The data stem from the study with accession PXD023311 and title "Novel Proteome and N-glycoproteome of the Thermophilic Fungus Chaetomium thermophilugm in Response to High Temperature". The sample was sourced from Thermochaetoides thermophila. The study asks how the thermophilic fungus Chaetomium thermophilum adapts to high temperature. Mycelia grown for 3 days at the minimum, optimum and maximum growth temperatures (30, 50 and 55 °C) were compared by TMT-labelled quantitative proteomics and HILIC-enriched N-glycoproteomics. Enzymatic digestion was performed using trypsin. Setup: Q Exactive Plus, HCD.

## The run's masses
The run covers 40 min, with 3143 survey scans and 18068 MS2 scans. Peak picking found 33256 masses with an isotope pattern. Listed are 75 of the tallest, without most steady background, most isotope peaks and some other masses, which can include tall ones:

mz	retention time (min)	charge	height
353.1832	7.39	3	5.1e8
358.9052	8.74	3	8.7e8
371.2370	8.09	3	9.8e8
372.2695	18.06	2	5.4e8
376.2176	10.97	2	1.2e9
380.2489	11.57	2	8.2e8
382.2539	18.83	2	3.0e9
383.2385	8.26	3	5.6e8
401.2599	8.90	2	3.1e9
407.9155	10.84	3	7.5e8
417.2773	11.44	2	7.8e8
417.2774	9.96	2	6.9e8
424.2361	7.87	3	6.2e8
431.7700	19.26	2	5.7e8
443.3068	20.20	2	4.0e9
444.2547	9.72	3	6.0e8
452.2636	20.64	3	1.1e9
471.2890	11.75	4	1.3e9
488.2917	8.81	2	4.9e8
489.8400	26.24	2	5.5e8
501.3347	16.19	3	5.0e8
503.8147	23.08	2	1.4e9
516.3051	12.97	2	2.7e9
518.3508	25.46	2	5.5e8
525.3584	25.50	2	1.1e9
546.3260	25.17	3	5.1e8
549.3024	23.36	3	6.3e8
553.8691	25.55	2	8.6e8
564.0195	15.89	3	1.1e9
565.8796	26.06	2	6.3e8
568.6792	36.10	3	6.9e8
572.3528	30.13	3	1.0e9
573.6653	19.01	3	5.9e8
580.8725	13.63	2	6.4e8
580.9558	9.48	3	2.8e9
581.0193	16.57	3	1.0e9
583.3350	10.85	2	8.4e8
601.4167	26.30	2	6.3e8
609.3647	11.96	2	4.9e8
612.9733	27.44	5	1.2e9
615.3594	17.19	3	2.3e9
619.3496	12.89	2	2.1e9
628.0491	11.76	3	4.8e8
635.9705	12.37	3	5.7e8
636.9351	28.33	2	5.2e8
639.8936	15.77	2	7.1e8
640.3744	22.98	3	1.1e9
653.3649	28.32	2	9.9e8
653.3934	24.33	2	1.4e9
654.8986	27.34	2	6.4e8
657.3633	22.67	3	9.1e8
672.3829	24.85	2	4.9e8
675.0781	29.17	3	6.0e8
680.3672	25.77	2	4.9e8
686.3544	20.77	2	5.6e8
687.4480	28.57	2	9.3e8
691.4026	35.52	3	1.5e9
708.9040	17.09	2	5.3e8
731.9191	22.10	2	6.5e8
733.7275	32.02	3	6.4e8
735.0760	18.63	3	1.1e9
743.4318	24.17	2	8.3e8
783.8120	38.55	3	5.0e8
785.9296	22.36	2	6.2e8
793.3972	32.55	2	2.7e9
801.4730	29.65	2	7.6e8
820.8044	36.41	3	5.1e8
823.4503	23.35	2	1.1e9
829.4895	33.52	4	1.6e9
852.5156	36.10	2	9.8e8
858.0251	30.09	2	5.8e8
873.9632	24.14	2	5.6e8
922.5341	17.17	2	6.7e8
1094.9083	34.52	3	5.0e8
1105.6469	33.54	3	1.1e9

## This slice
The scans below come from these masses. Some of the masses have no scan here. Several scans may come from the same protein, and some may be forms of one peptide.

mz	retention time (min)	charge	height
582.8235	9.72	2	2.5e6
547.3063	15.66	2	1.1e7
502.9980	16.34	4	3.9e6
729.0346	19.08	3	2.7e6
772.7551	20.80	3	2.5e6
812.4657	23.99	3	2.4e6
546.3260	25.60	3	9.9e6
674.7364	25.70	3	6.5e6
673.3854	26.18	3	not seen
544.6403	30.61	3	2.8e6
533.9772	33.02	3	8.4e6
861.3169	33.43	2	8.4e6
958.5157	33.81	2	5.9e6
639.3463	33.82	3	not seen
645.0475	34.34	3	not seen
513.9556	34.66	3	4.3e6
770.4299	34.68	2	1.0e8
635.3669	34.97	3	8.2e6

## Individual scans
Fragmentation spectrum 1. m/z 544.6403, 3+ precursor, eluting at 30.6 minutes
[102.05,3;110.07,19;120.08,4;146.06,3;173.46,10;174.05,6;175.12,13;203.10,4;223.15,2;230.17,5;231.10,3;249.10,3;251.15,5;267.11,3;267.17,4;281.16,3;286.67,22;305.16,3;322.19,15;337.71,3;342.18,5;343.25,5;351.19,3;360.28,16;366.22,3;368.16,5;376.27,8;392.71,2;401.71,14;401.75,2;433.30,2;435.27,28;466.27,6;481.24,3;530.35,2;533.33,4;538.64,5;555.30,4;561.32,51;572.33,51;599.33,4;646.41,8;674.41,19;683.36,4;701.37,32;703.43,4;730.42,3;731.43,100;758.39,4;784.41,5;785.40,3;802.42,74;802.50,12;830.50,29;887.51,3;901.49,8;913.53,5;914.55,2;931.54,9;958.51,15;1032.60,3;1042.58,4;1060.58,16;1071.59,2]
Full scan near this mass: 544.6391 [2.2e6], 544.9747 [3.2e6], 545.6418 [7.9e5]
Fragment ions:
175.12	y1
322.19	y2
435.27	y3
572.33	y4
286.67	y4^2
701.37	y5
351.19	y5^2
802.42	y6
401.71	y6^2
901.49	y7
958.51	y8
1071.59	y9
343.25	b1
561.32	b2
674.41	b3
731.43	b4
830.50	b5
931.54	b6
1060.58	b7
599.33	b8^2
305.16	y2-NH3
555.30	y4-NH3
683.36	y5-H2O
342.18	y5-H2O^2
784.41	y6-H2O
392.71	y6-H2O^2
913.53	b6-H2O
1042.58	b7-H2O
533.33	a2
646.41	a3
703.43	a4
802.50	a5
538.64	p-H2O^3
203.10	int. TE-CO
223.15	int. HL-CO
231.10	int. TE
249.10	int. EH-H2O
251.15	int. HL
267.11	int. EH
368.16	int. TEH
481.24	int. TEHL
102.05	E immonium
110.07	H immonium
120.08	F immonium
230.17	intact tag
Proposed peptide: [TMT6plex]-LW[Dioxidation]LGVTEHLFR - fairly high

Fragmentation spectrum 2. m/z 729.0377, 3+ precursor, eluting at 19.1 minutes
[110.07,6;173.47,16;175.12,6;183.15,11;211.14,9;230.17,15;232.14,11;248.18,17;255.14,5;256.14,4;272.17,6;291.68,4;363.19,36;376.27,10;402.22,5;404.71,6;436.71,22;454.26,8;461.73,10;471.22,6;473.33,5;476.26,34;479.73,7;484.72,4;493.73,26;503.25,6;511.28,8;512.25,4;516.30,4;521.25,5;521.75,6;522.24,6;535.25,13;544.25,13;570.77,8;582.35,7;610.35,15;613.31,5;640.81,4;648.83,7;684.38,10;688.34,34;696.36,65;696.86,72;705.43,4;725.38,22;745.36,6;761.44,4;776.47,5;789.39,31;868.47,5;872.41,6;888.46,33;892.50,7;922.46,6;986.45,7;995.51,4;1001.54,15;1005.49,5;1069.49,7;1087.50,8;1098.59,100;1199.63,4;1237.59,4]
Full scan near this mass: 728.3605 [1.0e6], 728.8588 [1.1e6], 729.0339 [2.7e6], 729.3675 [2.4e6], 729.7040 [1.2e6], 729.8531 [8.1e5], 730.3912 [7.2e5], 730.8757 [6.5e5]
Fragment ions:
175.12	y1
272.17	y2
476.26	y4
688.34	y6
789.39	y7
888.46	y8
1001.54	y9
1098.59	y10
1199.63	y11
454.26	b2
511.28	b3
256.14	b3^2
610.35	b4
725.38	b5
363.19	b5^2
872.41	b6
436.71	b6^2
986.45	b7
493.73	b7^2
1087.50	b8
544.25	b8^2
255.14	y2-NH3
402.22	y3-NH3
648.83	y12-NH3^2
484.72	b7-H2O^2
1069.49	b8-H2O
535.25	b8-H2O^2
640.81	b10-NH3^2
582.35	a4
183.15	int. PL-CO
211.14	int. PL
110.07	H immonium
230.17	intact tag
Proposed peptide: [TMT6plex]-SHGVDM[Oxidation]NTPLVTPDGFPR - fairly high

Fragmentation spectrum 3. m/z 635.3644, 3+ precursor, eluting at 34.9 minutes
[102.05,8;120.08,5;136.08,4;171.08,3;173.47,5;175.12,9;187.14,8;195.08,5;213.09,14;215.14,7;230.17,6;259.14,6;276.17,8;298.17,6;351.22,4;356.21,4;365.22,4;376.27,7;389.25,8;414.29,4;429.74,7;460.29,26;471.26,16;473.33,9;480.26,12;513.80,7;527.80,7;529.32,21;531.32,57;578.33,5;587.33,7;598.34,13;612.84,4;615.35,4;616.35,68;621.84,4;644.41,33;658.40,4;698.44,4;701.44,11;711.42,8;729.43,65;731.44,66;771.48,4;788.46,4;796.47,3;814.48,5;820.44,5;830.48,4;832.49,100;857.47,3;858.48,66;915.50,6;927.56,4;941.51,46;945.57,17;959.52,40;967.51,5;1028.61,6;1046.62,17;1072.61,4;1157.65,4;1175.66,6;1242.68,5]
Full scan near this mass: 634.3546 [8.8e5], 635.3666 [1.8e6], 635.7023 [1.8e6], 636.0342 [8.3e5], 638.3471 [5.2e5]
Fragment ions:
175.12	y1
276.17	y2
389.25	y3
460.29	y4
531.32	y5
644.41	y6
731.44	y7
832.49	y8
945.57	y9
1046.62	y10
1175.66	y11
414.29	b2
529.32	b3
616.35	b4
729.43	b5
858.48	b6
959.52	b7
1072.61	b8
259.14	y2-NH3
814.48	y8-H2O
927.56	y9-H2O
1028.61	y10-H2O
1157.65	y11-H2O
598.34	b4-H2O
711.42	b5-H2O
941.51	b7-H2O
1242.68	b10-H2O
701.44	a5
830.48	a6
187.14	int. TL-CO
215.14	int. TL
102.05	E immonium
230.17	intact tag
Proposed peptide: [TMT6plex]-ALDSIETLTSLAALTR - high

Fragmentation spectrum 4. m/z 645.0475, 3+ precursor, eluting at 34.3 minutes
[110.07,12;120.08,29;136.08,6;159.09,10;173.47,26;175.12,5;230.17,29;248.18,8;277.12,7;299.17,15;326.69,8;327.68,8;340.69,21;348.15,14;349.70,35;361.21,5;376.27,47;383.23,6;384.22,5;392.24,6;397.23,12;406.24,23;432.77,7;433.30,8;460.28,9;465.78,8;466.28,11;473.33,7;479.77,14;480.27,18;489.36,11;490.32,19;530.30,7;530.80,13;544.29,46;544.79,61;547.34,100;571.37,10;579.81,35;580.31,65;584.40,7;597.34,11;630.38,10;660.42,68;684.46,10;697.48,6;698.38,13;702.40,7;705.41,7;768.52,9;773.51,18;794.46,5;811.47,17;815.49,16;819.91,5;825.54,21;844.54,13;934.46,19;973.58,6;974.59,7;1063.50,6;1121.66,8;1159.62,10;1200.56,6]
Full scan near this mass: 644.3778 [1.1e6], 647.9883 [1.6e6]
Fragment ions:
376.27	y1
490.32	y2
547.34	y3
660.42	y4
773.51	y5
844.54	y6
973.58	y7
361.21	b1
460.28	b2
597.34	b3
299.17	b3^2
698.38	b4
349.70	b4^2
811.47	b5
406.24	b5^2
479.77	b6^2
544.29	b7^2
579.81	b8^2
340.69	b4-H2O^2
397.23	b5-H2O^2
277.12	int. FE
348.15	int. FEA
110.07	H immonium
120.08	F immonium
230.17	intact tag
480.27	b6^2 iso1
544.79	b7^2 iso1
580.31	b8^2 iso1
974.59	y7 iso1
Proposed peptide: [TMT6plex]-MVHTLFEAILGNK[TMT6plex] at M+2 - high

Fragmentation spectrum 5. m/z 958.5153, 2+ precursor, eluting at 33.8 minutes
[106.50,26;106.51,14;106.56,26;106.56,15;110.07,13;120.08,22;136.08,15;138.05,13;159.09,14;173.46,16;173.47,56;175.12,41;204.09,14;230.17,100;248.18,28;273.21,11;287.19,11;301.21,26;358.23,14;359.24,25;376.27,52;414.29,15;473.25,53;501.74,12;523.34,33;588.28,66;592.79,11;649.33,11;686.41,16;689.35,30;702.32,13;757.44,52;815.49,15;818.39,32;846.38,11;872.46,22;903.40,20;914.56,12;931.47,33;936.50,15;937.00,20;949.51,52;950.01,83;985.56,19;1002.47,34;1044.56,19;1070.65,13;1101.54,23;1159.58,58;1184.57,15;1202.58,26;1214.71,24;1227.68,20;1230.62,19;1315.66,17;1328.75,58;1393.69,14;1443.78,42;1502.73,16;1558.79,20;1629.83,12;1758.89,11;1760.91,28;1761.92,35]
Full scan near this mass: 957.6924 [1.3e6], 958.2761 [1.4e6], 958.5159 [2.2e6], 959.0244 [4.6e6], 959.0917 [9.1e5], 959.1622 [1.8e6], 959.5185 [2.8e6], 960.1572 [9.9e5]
Fragment ions:
376.27	y1
523.34	y2
686.41	y3
757.44	y4
872.46	y5
985.56	y6
1227.68	y8
1502.73	y10
301.21	b1
414.29	b2
689.35	b4
818.39	b5
931.47	b6
1044.56	b7
1159.58	b8
1230.62	b9
1393.69	b10
273.21	a1
949.51	p-H2O^2
950.01	p-NH3^2
120.08	F immonium
136.08	Y immonium
230.17	intact tag
Proposed peptide: [TMT6plex]-ALC[Carbamidomethyl]DELIDAYFK[TMT6plex] - high

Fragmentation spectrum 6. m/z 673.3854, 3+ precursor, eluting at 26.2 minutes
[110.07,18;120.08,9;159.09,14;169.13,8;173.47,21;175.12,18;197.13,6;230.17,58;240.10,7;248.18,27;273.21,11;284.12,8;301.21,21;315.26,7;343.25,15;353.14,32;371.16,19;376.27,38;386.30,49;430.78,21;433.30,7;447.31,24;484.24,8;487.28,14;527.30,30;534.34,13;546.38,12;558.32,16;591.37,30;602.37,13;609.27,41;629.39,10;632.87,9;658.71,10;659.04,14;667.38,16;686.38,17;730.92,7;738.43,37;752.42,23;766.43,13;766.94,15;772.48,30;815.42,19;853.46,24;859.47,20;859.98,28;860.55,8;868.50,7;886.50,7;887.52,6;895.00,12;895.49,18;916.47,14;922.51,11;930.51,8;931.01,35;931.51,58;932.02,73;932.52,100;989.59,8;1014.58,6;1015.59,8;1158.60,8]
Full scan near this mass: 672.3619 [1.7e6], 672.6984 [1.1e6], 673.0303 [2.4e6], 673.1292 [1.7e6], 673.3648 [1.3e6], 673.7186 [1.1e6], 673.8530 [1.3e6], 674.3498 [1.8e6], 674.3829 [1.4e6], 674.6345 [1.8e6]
Fragment ions:
175.12	y1
860.55	y5
430.78	y5^2
989.59	y6
602.37	y8^2
730.92	y10^2
766.43	y11^2
859.47	y12^2
301.21	b1
487.28	b2
558.32	b3
686.38	b4
815.42	b5
916.47	b6
1158.60	b8
922.51	b12^2
629.39	y3-NH3
273.21	a1
667.38	p-H2O^3
159.09	W immonium
230.17	intact tag
766.94	y11^2 iso1
859.98	y12^2 iso1
Proposed peptide: [TMT6plex]-AWAQETLETLNK[TMT6plex]R - high

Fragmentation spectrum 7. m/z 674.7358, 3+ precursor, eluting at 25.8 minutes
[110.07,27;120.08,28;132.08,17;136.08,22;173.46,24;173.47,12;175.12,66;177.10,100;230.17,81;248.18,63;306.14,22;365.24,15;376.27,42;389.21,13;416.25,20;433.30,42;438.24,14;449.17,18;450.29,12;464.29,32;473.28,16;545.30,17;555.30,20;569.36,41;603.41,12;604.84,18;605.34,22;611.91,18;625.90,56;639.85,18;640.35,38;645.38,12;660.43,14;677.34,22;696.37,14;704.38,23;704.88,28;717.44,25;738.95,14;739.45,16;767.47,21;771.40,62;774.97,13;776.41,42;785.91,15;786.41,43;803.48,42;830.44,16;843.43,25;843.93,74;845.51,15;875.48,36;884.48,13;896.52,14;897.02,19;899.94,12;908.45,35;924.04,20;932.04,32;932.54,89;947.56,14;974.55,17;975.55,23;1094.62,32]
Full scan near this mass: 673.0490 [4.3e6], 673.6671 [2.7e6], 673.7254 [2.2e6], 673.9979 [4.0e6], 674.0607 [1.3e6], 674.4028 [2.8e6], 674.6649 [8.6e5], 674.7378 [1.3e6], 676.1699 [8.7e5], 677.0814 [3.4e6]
Fragment ions:
175.12	y1
389.21	y3
545.30	y5
771.40	y7
884.48	y8
1094.62	y10
774.97	y12^2
803.48	y13^2
416.25	b1
464.29	b4^2
569.36	b6^2
625.90	b7^2
738.95	b9^2
767.47	b10^2
924.04	b13^2
230.17	intact tag
739.45	b9^2 iso1
Proposed peptide: [TMT6plex]-WGPK[TMT6plex]PLLPEGVVDR at M+1 - high

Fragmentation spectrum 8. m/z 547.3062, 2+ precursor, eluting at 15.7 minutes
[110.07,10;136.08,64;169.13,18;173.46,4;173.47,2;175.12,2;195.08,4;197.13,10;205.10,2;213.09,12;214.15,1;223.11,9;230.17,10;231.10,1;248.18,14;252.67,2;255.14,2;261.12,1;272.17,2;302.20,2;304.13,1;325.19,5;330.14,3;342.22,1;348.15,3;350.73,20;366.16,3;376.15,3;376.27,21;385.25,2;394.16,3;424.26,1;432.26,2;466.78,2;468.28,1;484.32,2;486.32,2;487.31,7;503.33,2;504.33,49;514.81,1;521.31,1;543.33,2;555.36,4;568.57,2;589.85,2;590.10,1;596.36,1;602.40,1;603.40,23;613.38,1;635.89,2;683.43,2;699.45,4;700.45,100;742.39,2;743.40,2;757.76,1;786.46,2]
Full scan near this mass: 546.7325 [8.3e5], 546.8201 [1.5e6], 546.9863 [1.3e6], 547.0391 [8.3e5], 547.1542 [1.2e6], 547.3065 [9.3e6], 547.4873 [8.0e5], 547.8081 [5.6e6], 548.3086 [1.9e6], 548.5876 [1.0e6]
Fragment ions:
376.27	y1
504.33	y2
603.40	y3
700.45	y4
350.73	y4^2
432.26	y5^2
231.10	b2
394.16	b3
486.32	y2-H2O
487.31	y2-NH3
683.43	y4-NH3
342.22	y4-NH3^2
466.78	y6-H2O^2
213.09	b2-H2O
376.15	b3-H2O
366.16	a3
169.13	int. PV-CO
197.13	int. PV
261.12	int. YP
325.19	int. PVQ
330.14	int. SYP-H2O
348.15	int. SYP
136.08	Y immonium
230.17	intact tag
Proposed peptide: [Acetyl]-TSYPVQK[TMT6plex] - high

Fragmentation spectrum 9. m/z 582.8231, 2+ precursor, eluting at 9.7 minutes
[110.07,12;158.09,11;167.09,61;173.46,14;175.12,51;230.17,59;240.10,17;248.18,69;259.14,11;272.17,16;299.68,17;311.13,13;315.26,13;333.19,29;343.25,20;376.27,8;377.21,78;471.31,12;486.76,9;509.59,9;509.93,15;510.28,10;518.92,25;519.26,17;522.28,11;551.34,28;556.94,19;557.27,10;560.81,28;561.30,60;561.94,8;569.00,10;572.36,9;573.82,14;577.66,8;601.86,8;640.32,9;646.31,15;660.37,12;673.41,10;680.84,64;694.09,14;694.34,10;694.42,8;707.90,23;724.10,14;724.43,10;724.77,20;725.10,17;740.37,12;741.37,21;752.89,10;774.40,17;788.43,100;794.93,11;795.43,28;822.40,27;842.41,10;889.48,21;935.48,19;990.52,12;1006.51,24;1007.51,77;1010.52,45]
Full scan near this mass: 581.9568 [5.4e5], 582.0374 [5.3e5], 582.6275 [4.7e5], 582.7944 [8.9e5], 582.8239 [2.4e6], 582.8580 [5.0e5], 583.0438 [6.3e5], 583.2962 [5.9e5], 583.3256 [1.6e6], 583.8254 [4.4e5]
Fragment ions:
175.12	y1
377.21	y3
694.34	y6
822.40	y7
343.25	b1
471.31	b2
572.36	b3
673.41	b4
788.43	b5
889.48	b6
990.52	b7
158.09	y1-NH3
259.14	y2-NH3
315.26	a1
573.82	p-H2O^2
230.17	intact tag
Proposed peptide: [TMT6plex]-LQTTDTTR - high

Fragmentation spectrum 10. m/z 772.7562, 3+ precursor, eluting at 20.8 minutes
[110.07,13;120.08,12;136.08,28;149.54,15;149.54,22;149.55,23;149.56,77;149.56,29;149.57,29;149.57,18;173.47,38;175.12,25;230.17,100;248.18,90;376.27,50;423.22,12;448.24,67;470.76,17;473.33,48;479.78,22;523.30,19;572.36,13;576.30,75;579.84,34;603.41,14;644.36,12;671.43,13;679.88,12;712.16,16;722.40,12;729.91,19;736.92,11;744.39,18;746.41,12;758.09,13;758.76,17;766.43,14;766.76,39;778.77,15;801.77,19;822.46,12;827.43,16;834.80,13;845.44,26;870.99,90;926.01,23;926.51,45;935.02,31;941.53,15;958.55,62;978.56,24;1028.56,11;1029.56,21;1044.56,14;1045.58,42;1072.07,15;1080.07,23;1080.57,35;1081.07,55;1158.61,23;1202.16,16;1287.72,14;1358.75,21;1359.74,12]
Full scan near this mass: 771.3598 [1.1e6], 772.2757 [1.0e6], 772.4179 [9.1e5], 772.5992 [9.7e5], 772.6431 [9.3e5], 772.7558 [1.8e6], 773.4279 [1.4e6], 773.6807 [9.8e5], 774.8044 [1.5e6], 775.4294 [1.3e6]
Fragment ions:
175.12	y1
603.41	y3
958.55	y6
479.78	y6^2
1045.58	y7
523.30	y7^2
579.84	y8^2
1287.72	y9
644.36	y9^2
1358.75	y10
679.88	y10^2
822.46	y13^2
870.99	y14^2
935.02	y15^2
448.24	b1
576.30	b2
744.39	b4
845.44	b5
1029.56	b7
1158.61	b8
941.53	y6-NH3
1028.56	y7-NH3
926.01	y15-H2O^2
926.51	y15-NH3^2
827.43	b5-H2O
766.76	p-H2O^3
230.17	intact tag
Proposed peptide: [TMT6plex]-W[Dioxidation]QPATLAELSPEEAK[TMT6plex]R - fairly high

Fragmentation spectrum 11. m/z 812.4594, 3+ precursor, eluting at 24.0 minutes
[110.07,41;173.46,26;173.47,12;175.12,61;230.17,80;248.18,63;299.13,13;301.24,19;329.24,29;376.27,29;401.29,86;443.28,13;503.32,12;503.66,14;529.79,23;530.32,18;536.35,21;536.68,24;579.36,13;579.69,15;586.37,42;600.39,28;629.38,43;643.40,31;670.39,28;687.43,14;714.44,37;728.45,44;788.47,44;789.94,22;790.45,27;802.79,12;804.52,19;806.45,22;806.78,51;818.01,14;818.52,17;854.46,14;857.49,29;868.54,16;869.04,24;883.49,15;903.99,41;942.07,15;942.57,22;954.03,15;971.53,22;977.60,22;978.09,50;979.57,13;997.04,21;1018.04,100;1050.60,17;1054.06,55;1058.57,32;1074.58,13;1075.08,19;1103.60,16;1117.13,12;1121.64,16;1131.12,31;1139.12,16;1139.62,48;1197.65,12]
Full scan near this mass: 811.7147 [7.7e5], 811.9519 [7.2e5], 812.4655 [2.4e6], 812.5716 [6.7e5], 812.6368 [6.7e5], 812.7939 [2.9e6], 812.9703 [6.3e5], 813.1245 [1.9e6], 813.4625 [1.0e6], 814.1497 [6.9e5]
Fragment ions:
175.12	y1
401.29	y3
670.39	y6
789.94	y16^2
854.46	y17^2
903.99	y18^2
997.04	y20^2
1054.06	y21^2
329.24	b1
443.28	b2
530.32	b3
629.38	b4
728.45	b5
857.49	b6
971.53	b7
1058.57	b8
883.49	b16^2
1018.04	b19^2
1074.58	b20^2
1131.12	b21^2
979.57	y9-NH3
1050.60	y10-NH3
1121.64	y11-NH3
301.24	a1
806.45	p-H2O^3
806.78	p-NH3^3
299.13	int. NSP
230.17	intact tag
790.45	y16^2 iso1
1075.08	b20^2 iso1
Proposed peptide: [TMT6plex]-VNSVVENSPAAAAGLRPGDLIR - high

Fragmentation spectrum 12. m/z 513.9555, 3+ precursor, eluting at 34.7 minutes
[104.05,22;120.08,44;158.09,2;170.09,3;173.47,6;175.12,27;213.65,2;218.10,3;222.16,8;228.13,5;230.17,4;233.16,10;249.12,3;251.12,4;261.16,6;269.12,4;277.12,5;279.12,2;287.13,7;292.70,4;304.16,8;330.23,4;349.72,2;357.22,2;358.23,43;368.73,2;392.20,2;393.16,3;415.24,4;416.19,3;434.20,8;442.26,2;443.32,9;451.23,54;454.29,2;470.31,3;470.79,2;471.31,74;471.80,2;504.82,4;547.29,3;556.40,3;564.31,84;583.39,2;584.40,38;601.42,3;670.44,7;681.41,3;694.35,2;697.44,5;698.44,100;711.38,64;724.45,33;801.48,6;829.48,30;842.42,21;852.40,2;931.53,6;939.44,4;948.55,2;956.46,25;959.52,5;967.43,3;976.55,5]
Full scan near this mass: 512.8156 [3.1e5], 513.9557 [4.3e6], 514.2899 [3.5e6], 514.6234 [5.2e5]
Fragment ions:
175.12	y1
304.16	y2
451.23	y3
564.31	y4
711.38	y5
842.42	y6
956.46	y7
358.23	b1
471.31	b2
584.40	b3
698.44	b4
829.48	b5
976.55	b6
158.09	y1-NH3
287.13	y2-NH3
434.20	y3-NH3
547.29	y4-NH3
694.35	y5-NH3
939.44	y7-NH3
454.29	b2-NH3
681.41	b4-NH3
959.52	b6-NH3
330.23	a1
443.32	a2
556.40	a3
670.44	a4
801.48	a5
948.55	a6
228.13	int. LN
233.16	int. FL-CO
249.12	int. FE-CO
251.12	int. MF-CO
261.16	int. FL
277.12	int. FE
279.12	int. MF
392.20	int. MFL
393.16	int. NMF
104.05	M immonium
120.08	F immonium
230.17	intact tag
Proposed peptide: [TMT6plex]-QILNMFLFER - high

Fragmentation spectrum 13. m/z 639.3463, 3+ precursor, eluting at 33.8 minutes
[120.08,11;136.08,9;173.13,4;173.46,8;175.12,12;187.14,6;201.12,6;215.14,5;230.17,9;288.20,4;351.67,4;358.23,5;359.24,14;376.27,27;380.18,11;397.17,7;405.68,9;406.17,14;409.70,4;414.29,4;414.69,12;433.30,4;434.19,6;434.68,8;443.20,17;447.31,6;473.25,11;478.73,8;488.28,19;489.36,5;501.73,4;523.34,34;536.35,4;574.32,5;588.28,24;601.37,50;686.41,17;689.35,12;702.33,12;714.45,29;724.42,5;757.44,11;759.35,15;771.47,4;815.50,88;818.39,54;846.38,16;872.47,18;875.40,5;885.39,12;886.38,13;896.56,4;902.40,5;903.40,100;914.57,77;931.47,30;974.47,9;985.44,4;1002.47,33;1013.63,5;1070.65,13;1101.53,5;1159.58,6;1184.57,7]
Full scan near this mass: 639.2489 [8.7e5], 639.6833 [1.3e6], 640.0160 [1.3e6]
The same neutral mass as scan 5, at another charge and at about the same time. Shared peaks include that scan's b5, b6, b8, y1, y2, y3, y4 and y5.
Fragment ions:
376.27	y1
523.34	y2
686.41	y3
757.44	y4
872.47	y5
414.29	b2
574.32	b3
689.35	b4
818.39	b5
931.47	b6
1159.58	b8
120.08	F immonium
136.08	Y immonium
230.17	intact tag
Proposed peptide: [TMT6plex]-ALC[Carbamidomethyl]DELIDAYFK[TMT6plex] - high

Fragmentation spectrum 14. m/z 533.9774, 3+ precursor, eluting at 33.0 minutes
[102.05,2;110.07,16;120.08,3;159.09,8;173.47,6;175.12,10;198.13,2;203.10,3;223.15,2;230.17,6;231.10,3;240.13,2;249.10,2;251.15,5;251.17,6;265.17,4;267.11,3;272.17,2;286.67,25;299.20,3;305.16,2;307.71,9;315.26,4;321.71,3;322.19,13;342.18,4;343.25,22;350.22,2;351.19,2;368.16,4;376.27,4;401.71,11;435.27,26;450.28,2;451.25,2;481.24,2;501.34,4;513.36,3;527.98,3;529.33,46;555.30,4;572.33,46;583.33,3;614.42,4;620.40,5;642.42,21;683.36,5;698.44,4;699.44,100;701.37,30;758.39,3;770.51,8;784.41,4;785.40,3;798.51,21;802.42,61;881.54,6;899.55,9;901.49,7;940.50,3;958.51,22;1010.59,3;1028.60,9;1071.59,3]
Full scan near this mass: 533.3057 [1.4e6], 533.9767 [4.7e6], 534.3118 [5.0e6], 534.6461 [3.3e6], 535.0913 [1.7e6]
Relative to scan 1, this peptide measures about 31.99 Da lighter. The peaks in common include that scan's y4^2, y5, y5^2, y6, y6^2, y7, y8 and y9. Shifted by that mass: scan 1's b2 to 529.33, b3 to 642.42, b4 to 699.44, b5 to 798.51, b6 to 899.55.
Fragment ions:
175.12	y1
322.19	y2
435.27	y3
572.33	y4
286.67	y4^2
701.37	y5
351.19	y5^2
802.42	y6
401.71	y6^2
901.49	y7
451.25	y7^2
958.51	y8
1071.59	y9
343.25	b1
529.33	b2
642.42	b3
699.44	b4
798.51	b5
899.55	b6
1028.60	b7
583.33	b8^2
305.16	y2-NH3
555.30	y4-NH3
683.36	y5-H2O
342.18	y5-H2O^2
784.41	y6-H2O
785.40	y6-NH3
940.50	y8-H2O
881.54	b6-H2O
1010.59	b7-H2O
315.26	a1
501.34	a2
614.42	a3
770.51	a5
527.98	p-H2O^3
203.10	int. TE-CO
223.15	int. HL-CO
231.10	int. TE
249.10	int. EH-H2O
251.15	int. HL
267.11	int. EH
368.16	int. TEH
481.24	int. TEHL
102.05	E immonium
110.07	H immonium
120.08	F immonium
159.09	W immonium
230.17	intact tag
Proposed peptide: [TMT6plex]-LWLGVTEHLFR - high

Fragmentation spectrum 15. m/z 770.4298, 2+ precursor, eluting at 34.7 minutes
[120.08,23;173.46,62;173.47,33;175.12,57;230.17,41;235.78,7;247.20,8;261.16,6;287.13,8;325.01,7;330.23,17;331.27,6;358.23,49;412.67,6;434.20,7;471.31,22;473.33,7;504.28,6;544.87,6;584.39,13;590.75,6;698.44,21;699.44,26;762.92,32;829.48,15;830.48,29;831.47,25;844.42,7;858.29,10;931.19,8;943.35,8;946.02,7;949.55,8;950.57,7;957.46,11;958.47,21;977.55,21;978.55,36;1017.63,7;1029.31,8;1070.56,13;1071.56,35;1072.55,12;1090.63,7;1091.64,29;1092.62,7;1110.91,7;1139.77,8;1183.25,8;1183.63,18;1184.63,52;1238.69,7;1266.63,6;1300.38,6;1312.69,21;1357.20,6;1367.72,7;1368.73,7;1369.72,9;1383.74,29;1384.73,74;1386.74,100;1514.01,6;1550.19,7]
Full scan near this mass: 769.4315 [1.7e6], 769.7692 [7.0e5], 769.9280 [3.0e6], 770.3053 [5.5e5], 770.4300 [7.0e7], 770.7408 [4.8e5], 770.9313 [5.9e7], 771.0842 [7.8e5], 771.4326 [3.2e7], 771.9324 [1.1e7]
Same neutral mass as scan 12, in a different charge state and at about the same time. Recurring here: scan 12's b1, b2, b3, b4, b5 and y1.
Fragment ions:
175.12	y1
358.23	b1
471.31	b2
584.39	b3
698.44	b4
829.48	b5
287.13	y2-NH3
434.20	y3-NH3
330.23	a1
120.08	F immonium
230.17	intact tag
Proposed peptide: [TMT6plex]-QILNMFLFER - high

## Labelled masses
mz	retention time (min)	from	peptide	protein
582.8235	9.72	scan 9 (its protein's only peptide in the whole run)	[TMT6plex]-LQTTDTTR	Putative mitochondrial carrier protein (G0SDS7) (rests on one peptide)
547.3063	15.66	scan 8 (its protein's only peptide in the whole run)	[Acetyl]-TSYPVQK[TMT6plex]	Peptide-methionine (R)-S-oxide reductase (G0S911) (rests on one peptide)
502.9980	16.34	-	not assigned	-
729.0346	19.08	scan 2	[TMT6plex]-SHGVDM[Oxidation]NTPLVTPDGFPR	Probable 26S proteasome regulatory subunit p27 (G0SBL2)
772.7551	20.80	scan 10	[TMT6plex]-W[Dioxidation]QPATLAELSPEEAK[TMT6plex]R	3-hydroxyisobutyryl-CoA hydrolase (G0SFA5)
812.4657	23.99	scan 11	[TMT6plex]-VNSVVENSPAAAAGLRPGDLIR	Probable 26S proteasome regulatory subunit p27 (G0SBL2)
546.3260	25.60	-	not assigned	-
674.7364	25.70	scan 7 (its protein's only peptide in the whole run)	[TMT6plex]-WGPK[TMT6plex]PLLPEGVVDR at M+1	Prephenate dehydrogenase [NADP(+)] (G0S6V7) (rests on one peptide)
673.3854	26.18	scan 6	[TMT6plex]-AWAQETLETLNK[TMT6plex]R	3-hydroxyisobutyryl-CoA hydrolase (G0SFA5)
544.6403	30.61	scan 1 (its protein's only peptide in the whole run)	[TMT6plex]-LW[Dioxidation]LGVTEHLFR	Prephenate dehydrogenase [NADP(+)] (G0S6V7) (rests on one peptide)
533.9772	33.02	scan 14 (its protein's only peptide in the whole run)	[TMT6plex]-LWLGVTEHLFR	Prephenate dehydrogenase [NADP(+)] (G0S6V7) (rests on one peptide)
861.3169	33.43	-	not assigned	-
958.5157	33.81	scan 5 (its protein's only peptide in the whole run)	[TMT6plex]-ALC[Carbamidomethyl]DELIDAYFK[TMT6plex]	Cutinase transcription factor 1 alpha-like protein (G0S638) (rests on one peptide)
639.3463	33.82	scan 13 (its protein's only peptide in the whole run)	[TMT6plex]-ALC[Carbamidomethyl]DELIDAYFK[TMT6plex]	Cutinase transcription factor 1 alpha-like protein (G0S638) (rests on one peptide)
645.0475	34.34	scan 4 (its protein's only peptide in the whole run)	[TMT6plex]-MVHTLFEAILGNK[TMT6plex] at M+2	Cutinase transcription factor 1 alpha-like protein (G0S638) (rests on one peptide)
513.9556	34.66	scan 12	[TMT6plex]-QILNMFLFER	3-hydroxyisobutyryl-CoA hydrolase (G0SFA5)
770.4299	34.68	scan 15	[TMT6plex]-QILNMFLFER	3-hydroxyisobutyryl-CoA hydrolase (G0SFA5)
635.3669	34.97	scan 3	[TMT6plex]-ALDSIETLTSLAALTR	NUP84

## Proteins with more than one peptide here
- Scans 1, 7 and 14: 2 peptides of Prephenate dehydrogenase [NADP(+)] (CTHT_0027030, G0S6V7, Chaetomium thermophilum). These scans cover residues 308-321 and 368-378 of its 464 residues.
- Scans 2 and 11: 2 peptides of Probable 26S proteasome regulatory subunit p27 (CTHT_0053980, G0SBL2, Chaetomium thermophilum). These scans cover residues 53-70 and 152-173 of its 240 residues.
- Scans 4, 5 and 13: 2 peptides of Cutinase transcription factor 1 alpha-like protein (CTHT_0034060, G0S638, Chaetomium thermophilum). These scans cover residues 244-255 and 624-636 of its 925 residues.
- Scans 6, 10, 12 and 15: 3 peptides of 3-hydroxyisobutyryl-CoA hydrolase (CTHT_0061360, G0SFA5, Chaetomium thermophilum). These scans cover residues 341-353, 409-424 and 476-485 of its 515 residues.